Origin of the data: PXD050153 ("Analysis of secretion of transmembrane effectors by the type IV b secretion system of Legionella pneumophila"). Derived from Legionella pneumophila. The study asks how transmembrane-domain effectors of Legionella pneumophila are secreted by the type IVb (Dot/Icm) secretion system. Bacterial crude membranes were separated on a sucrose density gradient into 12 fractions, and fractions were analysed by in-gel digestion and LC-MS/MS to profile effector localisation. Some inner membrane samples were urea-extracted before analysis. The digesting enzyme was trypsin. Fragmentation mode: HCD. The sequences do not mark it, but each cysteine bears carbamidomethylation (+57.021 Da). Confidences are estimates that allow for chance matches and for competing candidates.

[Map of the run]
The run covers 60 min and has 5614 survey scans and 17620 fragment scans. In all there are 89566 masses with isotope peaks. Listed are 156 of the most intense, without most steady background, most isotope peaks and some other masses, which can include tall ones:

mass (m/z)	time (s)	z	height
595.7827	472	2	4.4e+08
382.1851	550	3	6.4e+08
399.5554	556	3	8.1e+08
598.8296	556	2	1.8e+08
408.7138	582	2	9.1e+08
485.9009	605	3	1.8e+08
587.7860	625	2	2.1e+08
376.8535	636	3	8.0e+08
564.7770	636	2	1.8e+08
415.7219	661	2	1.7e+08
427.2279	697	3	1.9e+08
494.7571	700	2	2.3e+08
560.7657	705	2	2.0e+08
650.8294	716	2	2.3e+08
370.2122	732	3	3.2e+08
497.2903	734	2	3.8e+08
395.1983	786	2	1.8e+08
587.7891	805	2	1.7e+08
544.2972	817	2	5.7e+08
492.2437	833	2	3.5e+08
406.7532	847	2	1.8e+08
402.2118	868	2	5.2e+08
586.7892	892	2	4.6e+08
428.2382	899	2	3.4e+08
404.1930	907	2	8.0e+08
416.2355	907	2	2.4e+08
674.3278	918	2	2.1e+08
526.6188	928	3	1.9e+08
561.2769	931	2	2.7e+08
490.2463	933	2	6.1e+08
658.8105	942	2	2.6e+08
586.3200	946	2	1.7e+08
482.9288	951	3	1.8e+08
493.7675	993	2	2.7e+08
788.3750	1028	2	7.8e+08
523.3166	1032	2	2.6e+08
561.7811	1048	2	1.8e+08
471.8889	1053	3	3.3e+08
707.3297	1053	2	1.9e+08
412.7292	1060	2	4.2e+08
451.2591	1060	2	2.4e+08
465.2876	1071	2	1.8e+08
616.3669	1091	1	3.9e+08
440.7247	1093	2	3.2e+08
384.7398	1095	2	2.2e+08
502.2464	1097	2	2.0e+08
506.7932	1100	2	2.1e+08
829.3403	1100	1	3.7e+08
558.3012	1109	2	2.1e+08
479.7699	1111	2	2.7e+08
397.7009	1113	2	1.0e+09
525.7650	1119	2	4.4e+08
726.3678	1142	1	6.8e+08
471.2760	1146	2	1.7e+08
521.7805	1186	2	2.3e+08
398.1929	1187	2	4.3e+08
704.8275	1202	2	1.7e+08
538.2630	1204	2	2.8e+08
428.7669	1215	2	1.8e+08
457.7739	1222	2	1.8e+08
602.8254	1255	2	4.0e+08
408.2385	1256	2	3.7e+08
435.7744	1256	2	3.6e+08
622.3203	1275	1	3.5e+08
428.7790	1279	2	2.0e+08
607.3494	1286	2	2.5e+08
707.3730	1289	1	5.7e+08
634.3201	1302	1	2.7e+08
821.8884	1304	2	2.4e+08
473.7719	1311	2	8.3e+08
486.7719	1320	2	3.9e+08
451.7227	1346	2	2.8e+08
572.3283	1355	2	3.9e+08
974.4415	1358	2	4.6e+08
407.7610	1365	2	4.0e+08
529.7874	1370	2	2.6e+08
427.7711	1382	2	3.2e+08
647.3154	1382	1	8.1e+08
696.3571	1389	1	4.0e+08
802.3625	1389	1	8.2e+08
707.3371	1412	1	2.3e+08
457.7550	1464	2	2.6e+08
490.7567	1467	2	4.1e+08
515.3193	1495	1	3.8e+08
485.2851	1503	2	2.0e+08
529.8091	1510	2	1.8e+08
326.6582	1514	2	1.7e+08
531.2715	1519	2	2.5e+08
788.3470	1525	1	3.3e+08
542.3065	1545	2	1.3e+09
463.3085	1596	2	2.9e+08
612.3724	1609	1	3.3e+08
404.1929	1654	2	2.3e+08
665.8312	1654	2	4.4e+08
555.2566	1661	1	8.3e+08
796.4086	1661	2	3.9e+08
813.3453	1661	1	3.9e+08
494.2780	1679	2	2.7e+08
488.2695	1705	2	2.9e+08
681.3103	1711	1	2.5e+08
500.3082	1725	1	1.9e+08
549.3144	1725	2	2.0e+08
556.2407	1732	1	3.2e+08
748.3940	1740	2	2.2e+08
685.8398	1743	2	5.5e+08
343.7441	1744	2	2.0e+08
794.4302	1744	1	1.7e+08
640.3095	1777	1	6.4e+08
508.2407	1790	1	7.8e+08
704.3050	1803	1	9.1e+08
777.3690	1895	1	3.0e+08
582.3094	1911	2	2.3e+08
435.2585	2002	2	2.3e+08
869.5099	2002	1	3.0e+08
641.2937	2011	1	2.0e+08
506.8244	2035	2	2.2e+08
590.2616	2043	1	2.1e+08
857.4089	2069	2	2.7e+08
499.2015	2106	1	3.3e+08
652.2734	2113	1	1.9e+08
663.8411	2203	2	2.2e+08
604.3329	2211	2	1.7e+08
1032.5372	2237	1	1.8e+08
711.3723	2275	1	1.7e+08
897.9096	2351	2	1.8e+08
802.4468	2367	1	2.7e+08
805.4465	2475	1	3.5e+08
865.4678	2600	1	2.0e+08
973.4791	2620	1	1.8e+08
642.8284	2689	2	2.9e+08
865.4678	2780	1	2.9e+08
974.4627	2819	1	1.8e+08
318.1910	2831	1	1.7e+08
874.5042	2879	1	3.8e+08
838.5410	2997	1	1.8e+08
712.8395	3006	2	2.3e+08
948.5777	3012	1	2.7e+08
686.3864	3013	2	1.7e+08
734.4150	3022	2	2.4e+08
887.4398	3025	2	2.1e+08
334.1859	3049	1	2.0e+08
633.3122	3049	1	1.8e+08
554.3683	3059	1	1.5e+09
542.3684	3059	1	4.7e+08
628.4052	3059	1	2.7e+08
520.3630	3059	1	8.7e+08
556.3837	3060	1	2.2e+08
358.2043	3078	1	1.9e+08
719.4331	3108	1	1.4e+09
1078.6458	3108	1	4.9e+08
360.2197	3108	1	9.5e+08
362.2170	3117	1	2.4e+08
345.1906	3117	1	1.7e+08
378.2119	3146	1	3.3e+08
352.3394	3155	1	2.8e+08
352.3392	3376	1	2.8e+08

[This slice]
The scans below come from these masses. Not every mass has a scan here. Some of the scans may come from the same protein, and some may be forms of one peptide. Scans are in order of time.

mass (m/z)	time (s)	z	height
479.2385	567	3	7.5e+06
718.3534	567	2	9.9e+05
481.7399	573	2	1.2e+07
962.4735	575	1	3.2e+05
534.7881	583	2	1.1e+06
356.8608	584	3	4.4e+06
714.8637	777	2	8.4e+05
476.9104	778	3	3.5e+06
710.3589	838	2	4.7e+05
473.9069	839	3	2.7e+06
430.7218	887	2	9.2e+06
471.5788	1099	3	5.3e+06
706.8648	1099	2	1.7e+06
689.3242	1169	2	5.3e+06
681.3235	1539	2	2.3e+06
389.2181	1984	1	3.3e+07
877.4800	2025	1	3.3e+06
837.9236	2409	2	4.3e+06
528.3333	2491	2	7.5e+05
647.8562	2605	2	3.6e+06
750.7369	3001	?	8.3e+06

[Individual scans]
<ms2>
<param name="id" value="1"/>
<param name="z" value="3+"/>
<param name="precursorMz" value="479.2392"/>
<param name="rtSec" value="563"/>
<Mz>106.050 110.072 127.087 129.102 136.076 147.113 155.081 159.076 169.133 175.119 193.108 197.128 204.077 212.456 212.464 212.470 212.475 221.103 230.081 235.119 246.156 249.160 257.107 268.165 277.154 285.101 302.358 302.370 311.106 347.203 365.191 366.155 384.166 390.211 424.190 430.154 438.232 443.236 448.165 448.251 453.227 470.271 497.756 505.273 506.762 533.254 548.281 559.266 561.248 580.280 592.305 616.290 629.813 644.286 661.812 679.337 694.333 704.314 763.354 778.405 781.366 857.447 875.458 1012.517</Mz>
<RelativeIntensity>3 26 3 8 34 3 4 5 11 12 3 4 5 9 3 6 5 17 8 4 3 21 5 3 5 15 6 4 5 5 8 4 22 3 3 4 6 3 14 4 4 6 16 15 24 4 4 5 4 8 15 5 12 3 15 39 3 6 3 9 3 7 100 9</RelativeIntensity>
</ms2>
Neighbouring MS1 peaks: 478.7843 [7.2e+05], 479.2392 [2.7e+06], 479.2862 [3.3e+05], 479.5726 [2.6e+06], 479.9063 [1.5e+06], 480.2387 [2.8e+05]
Possible sequences: {"IYM[Oxidation]HPVSSGTTAR": 0.99}
Fragment matches:
y9 875.458
y7 679.337
imm(Y) 136.076
imm(H) 110.072
y10++ 506.762
a2 249.160
y10-H2O++ 497.756
y6 592.305
y12++ 661.812
y5 505.273
int(M[Oxidation]H) 285.101
int(YM[Oxidation]H) 448.165
y1 175.119
y12-CH4SO++ 629.813
int(PV-CO) 169.133
y8 778.405
y10 1012.517
y11++ 580.280
y9-H2O 857.447
y9++ 438.232
y3 347.203
b2 277.154
int(GT) 159.076
int(YM[Oxidation]) 311.106
int(M[Oxidation]H-CO) 257.107
int(PV) 197.128
b4 561.248
int(HP) 235.119
y4 448.251
a4 533.254
y11-CH4SO++ 548.281
y2 246.156
b3 424.190

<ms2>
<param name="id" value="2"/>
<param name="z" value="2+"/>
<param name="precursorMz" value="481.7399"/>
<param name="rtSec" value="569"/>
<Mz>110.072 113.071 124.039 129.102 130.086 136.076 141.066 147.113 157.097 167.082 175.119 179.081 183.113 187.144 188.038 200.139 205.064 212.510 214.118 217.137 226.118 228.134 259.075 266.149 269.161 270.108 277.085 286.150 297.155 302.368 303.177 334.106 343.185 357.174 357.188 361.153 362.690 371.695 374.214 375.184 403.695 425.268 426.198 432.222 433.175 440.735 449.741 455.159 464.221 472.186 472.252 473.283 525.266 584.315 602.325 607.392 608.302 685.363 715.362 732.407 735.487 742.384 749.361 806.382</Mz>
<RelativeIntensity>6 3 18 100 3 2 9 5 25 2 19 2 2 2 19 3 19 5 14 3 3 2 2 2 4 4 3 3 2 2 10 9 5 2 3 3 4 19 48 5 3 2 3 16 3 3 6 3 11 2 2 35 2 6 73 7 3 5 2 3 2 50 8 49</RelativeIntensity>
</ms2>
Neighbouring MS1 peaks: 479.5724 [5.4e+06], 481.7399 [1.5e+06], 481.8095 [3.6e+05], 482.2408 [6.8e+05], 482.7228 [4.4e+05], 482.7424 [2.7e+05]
Possible sequences: {"GVGM[Oxidation]EVAQR": 0.99}
Fragment matches:
a2 129.102
y5 602.325
y7-CH4SO 742.384
y7 806.382
y3 374.214
y4 473.283
b2 157.097
y7-CH4SO++ 371.695
int(GM[Oxidation]) 205.064
y1 175.119
b3 214.118
y2 303.177
int(GM[Oxidation]E) 334.106
y6 749.361
y5-H2O 584.315
prec-CH4SO++ 449.741
y6-CH4SO 685.363
y6++ 375.184
y6-CH4SO++ 343.185
b4 361.153
y2-NH3 286.150
y7++ 403.695
int(VGM[Oxidation]E) 433.175
b5-CH4SO 426.198
int(M[Oxidation]E) 277.085
y3-NH3 357.188
b6-CH4SO 525.266
int(M[Oxidation]E-H2O) 259.075
b4-CH4SO 297.155
b5-H2O 472.186

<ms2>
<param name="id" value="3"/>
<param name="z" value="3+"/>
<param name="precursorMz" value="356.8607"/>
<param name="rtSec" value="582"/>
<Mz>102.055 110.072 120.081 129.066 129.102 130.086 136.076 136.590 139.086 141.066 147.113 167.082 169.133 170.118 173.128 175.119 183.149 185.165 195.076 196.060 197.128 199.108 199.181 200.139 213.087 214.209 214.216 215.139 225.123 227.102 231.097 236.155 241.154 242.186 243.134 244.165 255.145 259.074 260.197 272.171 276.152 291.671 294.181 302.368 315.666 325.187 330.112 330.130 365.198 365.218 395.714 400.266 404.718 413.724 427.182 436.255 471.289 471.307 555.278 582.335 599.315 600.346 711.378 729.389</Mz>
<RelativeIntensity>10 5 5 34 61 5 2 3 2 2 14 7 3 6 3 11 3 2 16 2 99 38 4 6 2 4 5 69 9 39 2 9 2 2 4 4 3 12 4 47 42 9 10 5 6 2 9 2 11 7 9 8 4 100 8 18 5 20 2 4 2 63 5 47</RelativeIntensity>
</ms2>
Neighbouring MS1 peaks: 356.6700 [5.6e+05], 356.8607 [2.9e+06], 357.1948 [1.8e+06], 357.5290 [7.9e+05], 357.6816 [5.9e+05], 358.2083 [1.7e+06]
Possible sequences: {"EIPEEAKPR": 0.99}
Fragment matches:
y7++ 413.724
a2 215.139
y5 600.346
y2 272.171
y6 729.389
y7+++ 276.152
int(PE) 227.102
int(PE-CO) 199.108
y4 471.307
y1 175.119
y6++ 365.198
a1 102.055
y4++ 236.155
b2-H2O 225.123
y5-H2O++ 291.671
int(PEEA) 427.182
y3 400.266
int(AK) 200.139
y6-H2O 711.378
b2 243.134
y7-H2O++ 404.718
y5-H2O 582.335
y2++ 136.590
y2-NH3 255.145
int(PEEAK) 555.278
int(EEA) 330.130

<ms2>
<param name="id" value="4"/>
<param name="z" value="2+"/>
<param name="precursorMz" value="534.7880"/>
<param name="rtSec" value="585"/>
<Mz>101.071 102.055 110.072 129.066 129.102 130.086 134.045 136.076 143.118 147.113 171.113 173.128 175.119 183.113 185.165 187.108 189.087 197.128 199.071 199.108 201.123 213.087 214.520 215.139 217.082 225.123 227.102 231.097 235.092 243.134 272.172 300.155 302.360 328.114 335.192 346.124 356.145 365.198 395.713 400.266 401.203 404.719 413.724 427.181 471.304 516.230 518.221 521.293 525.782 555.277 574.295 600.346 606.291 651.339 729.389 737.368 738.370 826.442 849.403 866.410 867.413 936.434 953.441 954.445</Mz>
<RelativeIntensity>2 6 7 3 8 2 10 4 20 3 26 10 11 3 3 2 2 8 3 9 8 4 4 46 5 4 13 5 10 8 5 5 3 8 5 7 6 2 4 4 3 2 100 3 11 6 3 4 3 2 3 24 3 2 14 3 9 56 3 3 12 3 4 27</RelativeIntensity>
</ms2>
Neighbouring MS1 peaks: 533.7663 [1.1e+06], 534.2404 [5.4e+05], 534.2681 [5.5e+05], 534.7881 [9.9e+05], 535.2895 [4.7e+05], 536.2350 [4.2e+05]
The same neutral mass as scan 3, in a different charge state and at about the same time. Recurring here: that scan's y1, y2, y3, y4, y5, y6, y6++ and y7++.
Possible sequences: {"EIPEEAKPR": 0.99}
Fragment matches:
y7++ 413.724
y7 826.442
a2 215.139
y5 600.346
y6 729.389
int(PE) 227.102
y1 175.119
y4 471.304
int(PE-CO) 199.108
b2 243.134
a1 102.055
int(PEE) 356.145
y2 272.172
b2-H2O 225.123
y3 400.266
prec-H2O++ 525.782
int(PEEA) 427.181
y7-H2O++ 404.719
int(PEEAK) 555.277
y6++ 365.198

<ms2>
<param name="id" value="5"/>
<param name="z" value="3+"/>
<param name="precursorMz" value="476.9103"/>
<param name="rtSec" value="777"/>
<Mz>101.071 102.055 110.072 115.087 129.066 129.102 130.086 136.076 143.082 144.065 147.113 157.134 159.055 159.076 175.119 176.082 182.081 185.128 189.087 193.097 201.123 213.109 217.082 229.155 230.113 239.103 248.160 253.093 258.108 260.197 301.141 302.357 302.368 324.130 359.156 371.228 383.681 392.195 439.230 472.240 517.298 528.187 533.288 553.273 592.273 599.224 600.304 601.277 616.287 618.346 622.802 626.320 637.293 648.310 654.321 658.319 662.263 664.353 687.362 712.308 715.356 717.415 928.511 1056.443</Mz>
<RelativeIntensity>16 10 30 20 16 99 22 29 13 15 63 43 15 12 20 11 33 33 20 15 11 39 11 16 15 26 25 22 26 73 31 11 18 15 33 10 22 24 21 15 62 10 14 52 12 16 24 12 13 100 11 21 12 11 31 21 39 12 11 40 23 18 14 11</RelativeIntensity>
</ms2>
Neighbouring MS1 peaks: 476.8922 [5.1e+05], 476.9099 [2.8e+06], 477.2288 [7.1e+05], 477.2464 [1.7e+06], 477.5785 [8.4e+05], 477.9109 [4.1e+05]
Possible sequences: {"LADHM[Oxidation]QVTGAEIK": 0.99}
Fragment matches:
y6 618.346
y1-H2O 129.102
y2 260.197
y1 147.113
y5 517.298
a2 157.134
b6 712.308
int(TGAE) 359.156
b2 185.128
imm(H) 110.072
int(GAE) 258.108
y1-NH3 130.086
y12++ 658.319
y12-CH4SO++ 626.320
y7 717.415
imm(Q) 101.071
int(TGA) 230.113
int(ADH) 324.130
y9-CH4SO 928.511
y11++ 622.802
b6-CH4SO 648.310
int(DHM[Oxidation]Q) 528.187
imm(E) 102.055
y3-H2O 371.228

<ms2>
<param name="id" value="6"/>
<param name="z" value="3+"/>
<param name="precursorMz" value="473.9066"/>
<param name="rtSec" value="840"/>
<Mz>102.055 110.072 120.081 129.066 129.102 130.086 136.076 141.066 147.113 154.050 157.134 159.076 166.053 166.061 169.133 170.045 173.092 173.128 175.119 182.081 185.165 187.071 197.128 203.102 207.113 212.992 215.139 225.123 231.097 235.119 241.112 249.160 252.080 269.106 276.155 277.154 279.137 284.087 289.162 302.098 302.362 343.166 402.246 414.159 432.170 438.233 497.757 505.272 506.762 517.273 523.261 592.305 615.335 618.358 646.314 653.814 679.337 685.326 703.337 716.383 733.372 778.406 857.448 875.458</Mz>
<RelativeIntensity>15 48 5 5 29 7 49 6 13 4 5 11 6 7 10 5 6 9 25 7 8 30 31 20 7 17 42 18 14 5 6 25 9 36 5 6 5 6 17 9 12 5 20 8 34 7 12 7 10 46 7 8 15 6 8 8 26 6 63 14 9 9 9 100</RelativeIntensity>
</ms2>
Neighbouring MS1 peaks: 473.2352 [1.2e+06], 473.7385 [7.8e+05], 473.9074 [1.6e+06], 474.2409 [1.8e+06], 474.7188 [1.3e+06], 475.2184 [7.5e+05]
Against scan 1, the neutral mass is about 16.00 Da lighter. Shared peaks include that scan's y1, y5, y6, y7, y8, y9, y9++ and y10++. Shifted by that mass, divided by the ion's charge: scan 1's y12++ to 653.814.
Possible sequences: {"IYMHPVSSGTTAR": 0.99}
Fragment matches:
y9 875.458
imm(Y) 136.076
imm(H) 110.072
int(YMH) 432.170
y7 679.337
y1 175.119
a2 249.160
y10-H2O++ 497.757
y10++ 506.762
y9-H2O 857.448
y8 778.406
y6 592.305
y12++ 653.814
y5 505.272
y9++ 438.233
b2 277.154

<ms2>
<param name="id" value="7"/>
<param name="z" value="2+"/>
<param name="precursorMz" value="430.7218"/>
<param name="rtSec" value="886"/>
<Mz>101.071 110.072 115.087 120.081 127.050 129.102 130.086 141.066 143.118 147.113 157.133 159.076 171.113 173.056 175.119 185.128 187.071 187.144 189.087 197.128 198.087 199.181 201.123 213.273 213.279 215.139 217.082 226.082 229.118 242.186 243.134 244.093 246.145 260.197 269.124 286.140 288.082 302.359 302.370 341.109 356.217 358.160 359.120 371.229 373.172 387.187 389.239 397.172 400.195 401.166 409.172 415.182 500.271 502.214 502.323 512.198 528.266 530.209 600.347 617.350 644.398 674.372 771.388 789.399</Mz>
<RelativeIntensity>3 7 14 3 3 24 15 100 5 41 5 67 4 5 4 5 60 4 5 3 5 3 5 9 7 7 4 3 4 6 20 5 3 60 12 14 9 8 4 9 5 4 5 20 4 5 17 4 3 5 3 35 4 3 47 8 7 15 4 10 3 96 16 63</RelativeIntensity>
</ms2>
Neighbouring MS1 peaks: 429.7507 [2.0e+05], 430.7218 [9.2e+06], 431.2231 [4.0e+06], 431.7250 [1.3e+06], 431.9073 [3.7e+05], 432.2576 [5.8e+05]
Possible sequences: {"ADGDIEIK": 0.99}
Fragment matches:
y6 674.372
a2 159.076
y7 789.399
y2 260.197
b2 187.071
y4 502.323
y1 147.113
int(GDIE) 415.182
y1-H2O 129.102
int(IE) 243.134
y3-H2O 371.229
y3 389.239
y7-H2O 771.388
y1-NH3 130.086
int(GDI) 286.140
y5 617.350
b4-H2O 341.109
int(DGD) 288.082
int(IE-CO) 215.139
y2-H2O 242.186
int(DGDI) 401.166
b3 244.093
int(DI-CO) 201.123
int(DG) 173.056
int(IEI) 356.217
b4 359.120
int(DIE) 358.160
int(DI) 229.118
b3-H2O 226.082

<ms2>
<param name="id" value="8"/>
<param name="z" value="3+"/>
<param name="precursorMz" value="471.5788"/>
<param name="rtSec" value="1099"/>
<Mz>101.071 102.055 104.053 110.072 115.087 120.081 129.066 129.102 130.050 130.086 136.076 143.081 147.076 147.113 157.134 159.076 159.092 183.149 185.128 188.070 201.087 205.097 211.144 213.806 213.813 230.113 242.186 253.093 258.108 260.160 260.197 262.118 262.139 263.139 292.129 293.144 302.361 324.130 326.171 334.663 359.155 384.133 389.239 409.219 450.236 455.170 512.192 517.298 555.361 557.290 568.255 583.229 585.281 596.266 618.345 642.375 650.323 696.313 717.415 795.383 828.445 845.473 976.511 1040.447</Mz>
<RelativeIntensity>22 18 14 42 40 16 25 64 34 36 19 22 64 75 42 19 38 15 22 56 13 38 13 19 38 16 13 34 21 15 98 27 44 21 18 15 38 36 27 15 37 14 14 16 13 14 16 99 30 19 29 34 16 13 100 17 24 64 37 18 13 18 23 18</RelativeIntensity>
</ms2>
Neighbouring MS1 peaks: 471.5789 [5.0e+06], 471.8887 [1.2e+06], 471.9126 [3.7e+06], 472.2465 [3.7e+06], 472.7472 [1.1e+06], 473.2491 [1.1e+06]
Relative to scan 5, this peptide measures about 15.99 Da lighter. Shared peaks include scan 5's b2, y1, y2, y5, y6 and y7. Shifted by that mass, divided by the ion's charge: that scan's b6 to 696.313, y12++ to 650.323.
Possible sequences: {"LADHMQVTGAEIK": 0.99}
Fragment matches:
y6 618.345
y5 517.298
y2 260.197
y1 147.113
b6 696.313
y1-H2O 129.102
a2 157.134
imm(H) 110.072
int(TGAE) 359.155
y7 717.415
int(ADH) 324.130
y1-NH3 130.086
int(DH) 253.093
b5 568.255
int(GA) 129.066
y12++ 650.323
y9 976.511
imm(Q) 101.071
b2 185.128
int(GAE) 258.108
int(TG) 159.076
y10++ 557.290
y8 845.473
imm(E) 102.055
b7 795.383
int(TGA) 230.113
int(DHMQ) 512.192
y3 389.239
imm(M) 104.053
int(ADHM) 455.170
int(DHM) 384.133
int(AE) 201.087
y2-H2O 242.186
y8-NH3 828.445

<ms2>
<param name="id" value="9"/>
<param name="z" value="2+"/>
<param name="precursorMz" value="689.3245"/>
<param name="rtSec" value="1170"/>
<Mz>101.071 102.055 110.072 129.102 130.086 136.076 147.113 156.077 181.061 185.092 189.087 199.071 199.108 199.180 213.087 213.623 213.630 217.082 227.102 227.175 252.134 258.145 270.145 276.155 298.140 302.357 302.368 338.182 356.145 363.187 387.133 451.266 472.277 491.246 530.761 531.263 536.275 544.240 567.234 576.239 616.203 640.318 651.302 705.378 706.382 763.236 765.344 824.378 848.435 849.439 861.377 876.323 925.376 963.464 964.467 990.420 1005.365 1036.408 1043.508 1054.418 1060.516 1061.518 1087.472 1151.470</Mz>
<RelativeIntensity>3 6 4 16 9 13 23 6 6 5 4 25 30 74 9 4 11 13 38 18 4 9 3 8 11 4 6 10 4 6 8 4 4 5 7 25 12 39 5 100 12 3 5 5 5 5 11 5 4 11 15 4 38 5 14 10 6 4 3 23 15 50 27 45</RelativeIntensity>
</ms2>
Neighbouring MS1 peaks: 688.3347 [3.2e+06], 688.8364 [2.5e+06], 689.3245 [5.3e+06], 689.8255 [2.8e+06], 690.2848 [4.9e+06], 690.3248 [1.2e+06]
Possible sequences: {"LLPECNDM[Oxidation]LEK": 0.99}
Fragment matches:
y9++ 576.239
a2 199.180
y9 1151.470
y9-CH4SO++ 544.240
int(PE) 227.102
y7 925.376
int(PE-CO) 199.108
y9-CH4SO 1087.472
y8 1054.418
y1 147.113
b2 227.175
y1-H2O 129.102
y7-CH4SO 861.377
y4 536.275
int(PECND) 616.203
y6 765.344
y8-CH4SO 990.420
y2-H2O 258.145
y1-NH3 130.086
int(PEC) 387.133
y2 276.155
imm(E) 102.055
y9-H2O++ 567.234
y5 651.302
int(PECNDM[Oxidation]) 763.236
y8-H2O 1036.408
y4-CH4SO 472.277

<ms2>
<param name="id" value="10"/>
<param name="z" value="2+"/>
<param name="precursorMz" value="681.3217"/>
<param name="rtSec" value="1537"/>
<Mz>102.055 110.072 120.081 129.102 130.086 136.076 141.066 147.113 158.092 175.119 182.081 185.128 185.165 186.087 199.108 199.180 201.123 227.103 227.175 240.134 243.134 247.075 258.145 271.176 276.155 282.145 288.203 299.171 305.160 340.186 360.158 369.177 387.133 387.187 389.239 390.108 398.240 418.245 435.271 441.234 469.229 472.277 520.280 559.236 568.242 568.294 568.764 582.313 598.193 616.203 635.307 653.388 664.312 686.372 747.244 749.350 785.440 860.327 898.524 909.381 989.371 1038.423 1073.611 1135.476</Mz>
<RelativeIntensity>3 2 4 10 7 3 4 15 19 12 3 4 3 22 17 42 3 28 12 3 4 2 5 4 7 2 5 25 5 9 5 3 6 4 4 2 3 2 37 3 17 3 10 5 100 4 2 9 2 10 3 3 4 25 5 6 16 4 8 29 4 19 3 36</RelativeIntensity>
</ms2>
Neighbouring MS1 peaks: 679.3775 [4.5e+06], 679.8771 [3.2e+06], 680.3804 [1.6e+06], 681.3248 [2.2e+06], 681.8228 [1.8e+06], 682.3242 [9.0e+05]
Relative to scan 9, this peptide measures about 16.01 Da lighter. Shared peaks include that scan's b2, y1 and y2. Shifted by that mass: that scan's y4 to 520.280, y5 to 635.307, y6 to 749.350, y7 to 909.381, y8 to 1038.423.
Possible sequences: {"LLPECNDMLEK": 0.90}
Fragment matches:
y9++ 568.242
a2 199.180
y9 1135.476
y7 909.381
int(PE) 227.103
y8 1038.423
int(PE-CO) 199.108
y1 147.113
b2 227.175
y1-H2O 129.102
y4 520.280
int(PECND) 616.203
int(LPE) 340.186
y1-NH3 130.086
y2 276.155
y6 749.350
int(PEC) 387.133
y2-H2O 258.145
int(PECNDM) 747.244
y9-H2O++ 559.236
int(DML) 360.158
y3 389.239
int(LE) 243.134
imm(E) 102.055
y5 635.307
int(DM) 247.075
int(CND) 390.108

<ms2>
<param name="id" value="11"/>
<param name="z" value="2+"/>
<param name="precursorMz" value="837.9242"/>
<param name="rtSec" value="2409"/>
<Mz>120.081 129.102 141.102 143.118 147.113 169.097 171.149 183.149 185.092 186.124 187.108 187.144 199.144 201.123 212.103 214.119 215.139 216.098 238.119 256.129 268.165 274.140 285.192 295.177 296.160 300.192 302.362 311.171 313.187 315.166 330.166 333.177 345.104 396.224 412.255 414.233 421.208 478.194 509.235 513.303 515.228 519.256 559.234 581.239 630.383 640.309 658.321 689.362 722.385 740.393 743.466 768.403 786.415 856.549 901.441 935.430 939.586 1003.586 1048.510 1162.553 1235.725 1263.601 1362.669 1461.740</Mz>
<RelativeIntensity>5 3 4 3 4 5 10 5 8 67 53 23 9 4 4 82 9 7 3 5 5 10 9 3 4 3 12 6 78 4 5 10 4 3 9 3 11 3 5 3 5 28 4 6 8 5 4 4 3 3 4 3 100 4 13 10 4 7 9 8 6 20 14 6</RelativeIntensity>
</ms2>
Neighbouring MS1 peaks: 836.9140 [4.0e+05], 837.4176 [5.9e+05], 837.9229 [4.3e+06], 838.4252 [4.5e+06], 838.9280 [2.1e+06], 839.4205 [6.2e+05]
Possible sequences: {"NVVVTNFDPGIWGEK": 0.90}
Fragment matches:
y7 786.415
b2 214.119
b3 313.187
a2 186.124
y4 519.256
y11 1263.601
y12 1362.669
y8 901.441
int(VV-CO) 171.149
y3 333.177
b4 412.255
a3 285.192
int(VV) 199.144
y9 1048.510
y10 1162.553
int(TN) 216.098
y13 1461.740
int(PGI) 268.165
int(PGIWGE) 640.309
imm(F) 120.081
int(VT) 201.123
y1 147.113
b3-NH3 296.160
y3-H2O 315.166
y6 689.362
y7-H2O 768.403
int(VVT) 300.192
b3-H2O 295.177
b5 513.303
int(VVTN) 414.233
y1-H2O 129.102
int(TNFD) 478.194

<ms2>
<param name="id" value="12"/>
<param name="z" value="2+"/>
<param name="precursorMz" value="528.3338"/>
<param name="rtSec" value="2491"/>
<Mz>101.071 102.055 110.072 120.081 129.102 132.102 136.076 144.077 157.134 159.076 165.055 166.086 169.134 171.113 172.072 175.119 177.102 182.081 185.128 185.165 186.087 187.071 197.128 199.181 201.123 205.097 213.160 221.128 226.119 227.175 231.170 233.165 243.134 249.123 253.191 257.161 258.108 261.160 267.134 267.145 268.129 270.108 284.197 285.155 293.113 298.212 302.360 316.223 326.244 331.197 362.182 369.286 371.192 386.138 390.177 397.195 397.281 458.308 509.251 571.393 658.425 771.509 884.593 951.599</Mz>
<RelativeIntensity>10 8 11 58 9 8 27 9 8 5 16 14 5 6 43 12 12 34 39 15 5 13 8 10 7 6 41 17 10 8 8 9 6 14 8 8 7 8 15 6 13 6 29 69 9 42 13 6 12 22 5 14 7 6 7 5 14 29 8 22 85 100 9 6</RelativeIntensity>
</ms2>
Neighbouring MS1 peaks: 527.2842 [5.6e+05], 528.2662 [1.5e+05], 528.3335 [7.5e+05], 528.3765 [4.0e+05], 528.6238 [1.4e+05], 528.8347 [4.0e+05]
Possible sequences: {"NGLLSIGLIR": 0.99}
Fragment matches:
y7 771.509
y6 658.425
b3 285.155
b2 172.072
int(GLL) 284.197
y4 458.308
y5 571.393
int(IGLI) 397.281
b3-NH3 268.129
y1 175.119
a2 144.077
y8 884.593
a3 257.161
b3-H2O 267.145

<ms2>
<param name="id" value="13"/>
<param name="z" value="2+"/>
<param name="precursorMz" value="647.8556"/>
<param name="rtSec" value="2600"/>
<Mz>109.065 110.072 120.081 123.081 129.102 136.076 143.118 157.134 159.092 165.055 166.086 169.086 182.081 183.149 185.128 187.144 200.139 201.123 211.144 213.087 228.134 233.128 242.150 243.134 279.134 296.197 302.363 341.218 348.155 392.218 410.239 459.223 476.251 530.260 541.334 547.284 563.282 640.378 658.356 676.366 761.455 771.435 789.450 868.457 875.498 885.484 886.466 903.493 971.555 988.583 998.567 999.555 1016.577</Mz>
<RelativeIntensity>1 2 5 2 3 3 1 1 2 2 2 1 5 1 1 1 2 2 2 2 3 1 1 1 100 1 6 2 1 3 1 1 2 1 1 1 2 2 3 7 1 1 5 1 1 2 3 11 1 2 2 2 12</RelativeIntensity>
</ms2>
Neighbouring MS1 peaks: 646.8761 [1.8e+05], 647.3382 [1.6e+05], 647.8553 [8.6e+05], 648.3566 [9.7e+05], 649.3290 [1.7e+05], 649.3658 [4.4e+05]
Possible sequences: {"KAFESIINLPY": 0.99}
Fragment matches:
y2 279.134
b9 1016.577
b8 903.493
b6 676.366
y1 182.081
imm(F) 120.081
b7 789.450
int(IN) 228.134
y3 392.218
imm(Y) 136.076
b8-NH3 886.466
b6-H2O 658.356
int(SI) 201.123
int(IIN) 341.218
a9 988.583
b9-NH3 999.555
int(LP) 211.144
b9-H2O 998.567
b8-H2O 885.484
b5 563.282
b4 476.251
b2 200.139
int(LP-CO) 183.149
int(AFE) 348.155
a8 875.498
a7 761.455
b7-H2O 771.435
b4-NH3 459.223

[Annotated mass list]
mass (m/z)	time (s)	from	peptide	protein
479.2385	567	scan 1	IYM[Oxidation]HPVSSGTTAR	lvgA
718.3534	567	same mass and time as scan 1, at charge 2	IYM[Oxidation]HPVSSGTTAR	lvgA
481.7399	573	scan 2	GVGM[Oxidation]EVAQR	dotY
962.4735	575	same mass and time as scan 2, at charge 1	GVGM[Oxidation]EVAQR	dotY
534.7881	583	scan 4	EIPEEAKPR	Hsp20 family protein (A0AAN5PHZ3)
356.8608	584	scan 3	EIPEEAKPR	Hsp20 family protein (A0AAN5PHZ3)
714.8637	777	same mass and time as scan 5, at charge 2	LADHM[Oxidation]QVTGAEIK	Hsp20 family protein (A0AAN5PHZ3)
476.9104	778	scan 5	LADHM[Oxidation]QVTGAEIK	Hsp20 family protein (A0AAN5PHZ3)
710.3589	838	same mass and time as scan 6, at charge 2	IYMHPVSSGTTAR	lvgA
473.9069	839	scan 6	IYMHPVSSGTTAR	lvgA
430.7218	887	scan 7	ADGDIEIK	lvgA
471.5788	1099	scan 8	LADHMQVTGAEIK	Hsp20 family protein (A0AAN5PHZ3)
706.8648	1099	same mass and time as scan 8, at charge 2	LADHMQVTGAEIK	Hsp20 family protein (A0AAN5PHZ3)
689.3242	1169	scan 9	LLPECNDM[Oxidation]LEK	dotY
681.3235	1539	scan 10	LLPECNDMLEK	dotY
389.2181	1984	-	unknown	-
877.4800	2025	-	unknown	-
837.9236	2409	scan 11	NVVVTNFDPGIWGEK	lvgA
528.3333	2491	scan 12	NGLLSIGLIR	Hsp20 family protein (A0AAN5PHZ3)
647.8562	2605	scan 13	KAFESIINLPY	lvgA
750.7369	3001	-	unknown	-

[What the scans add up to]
- Scans 1, 6, 7, 11 and 13: 4 peptides of Type 4 adapter protein LvgA (lvgA, Q5ZY48). These scans cover residues 2-9, 147-172 and 195-207 of its 208 residues.
- Scans 2, 9 and 10: 2 peptides of Type 4 apparatus protein DotY (dotY, Q5ZYR7). These scans cover residues 42-52 and 190-198 of its 230 residues.
- Scans 3, 4, 5, 8 and 12: 3 peptides of Hsp20 family protein (JBJ86_10465, A0AAN5PHZ3). These scans cover residues 115-146 of its 175 residues.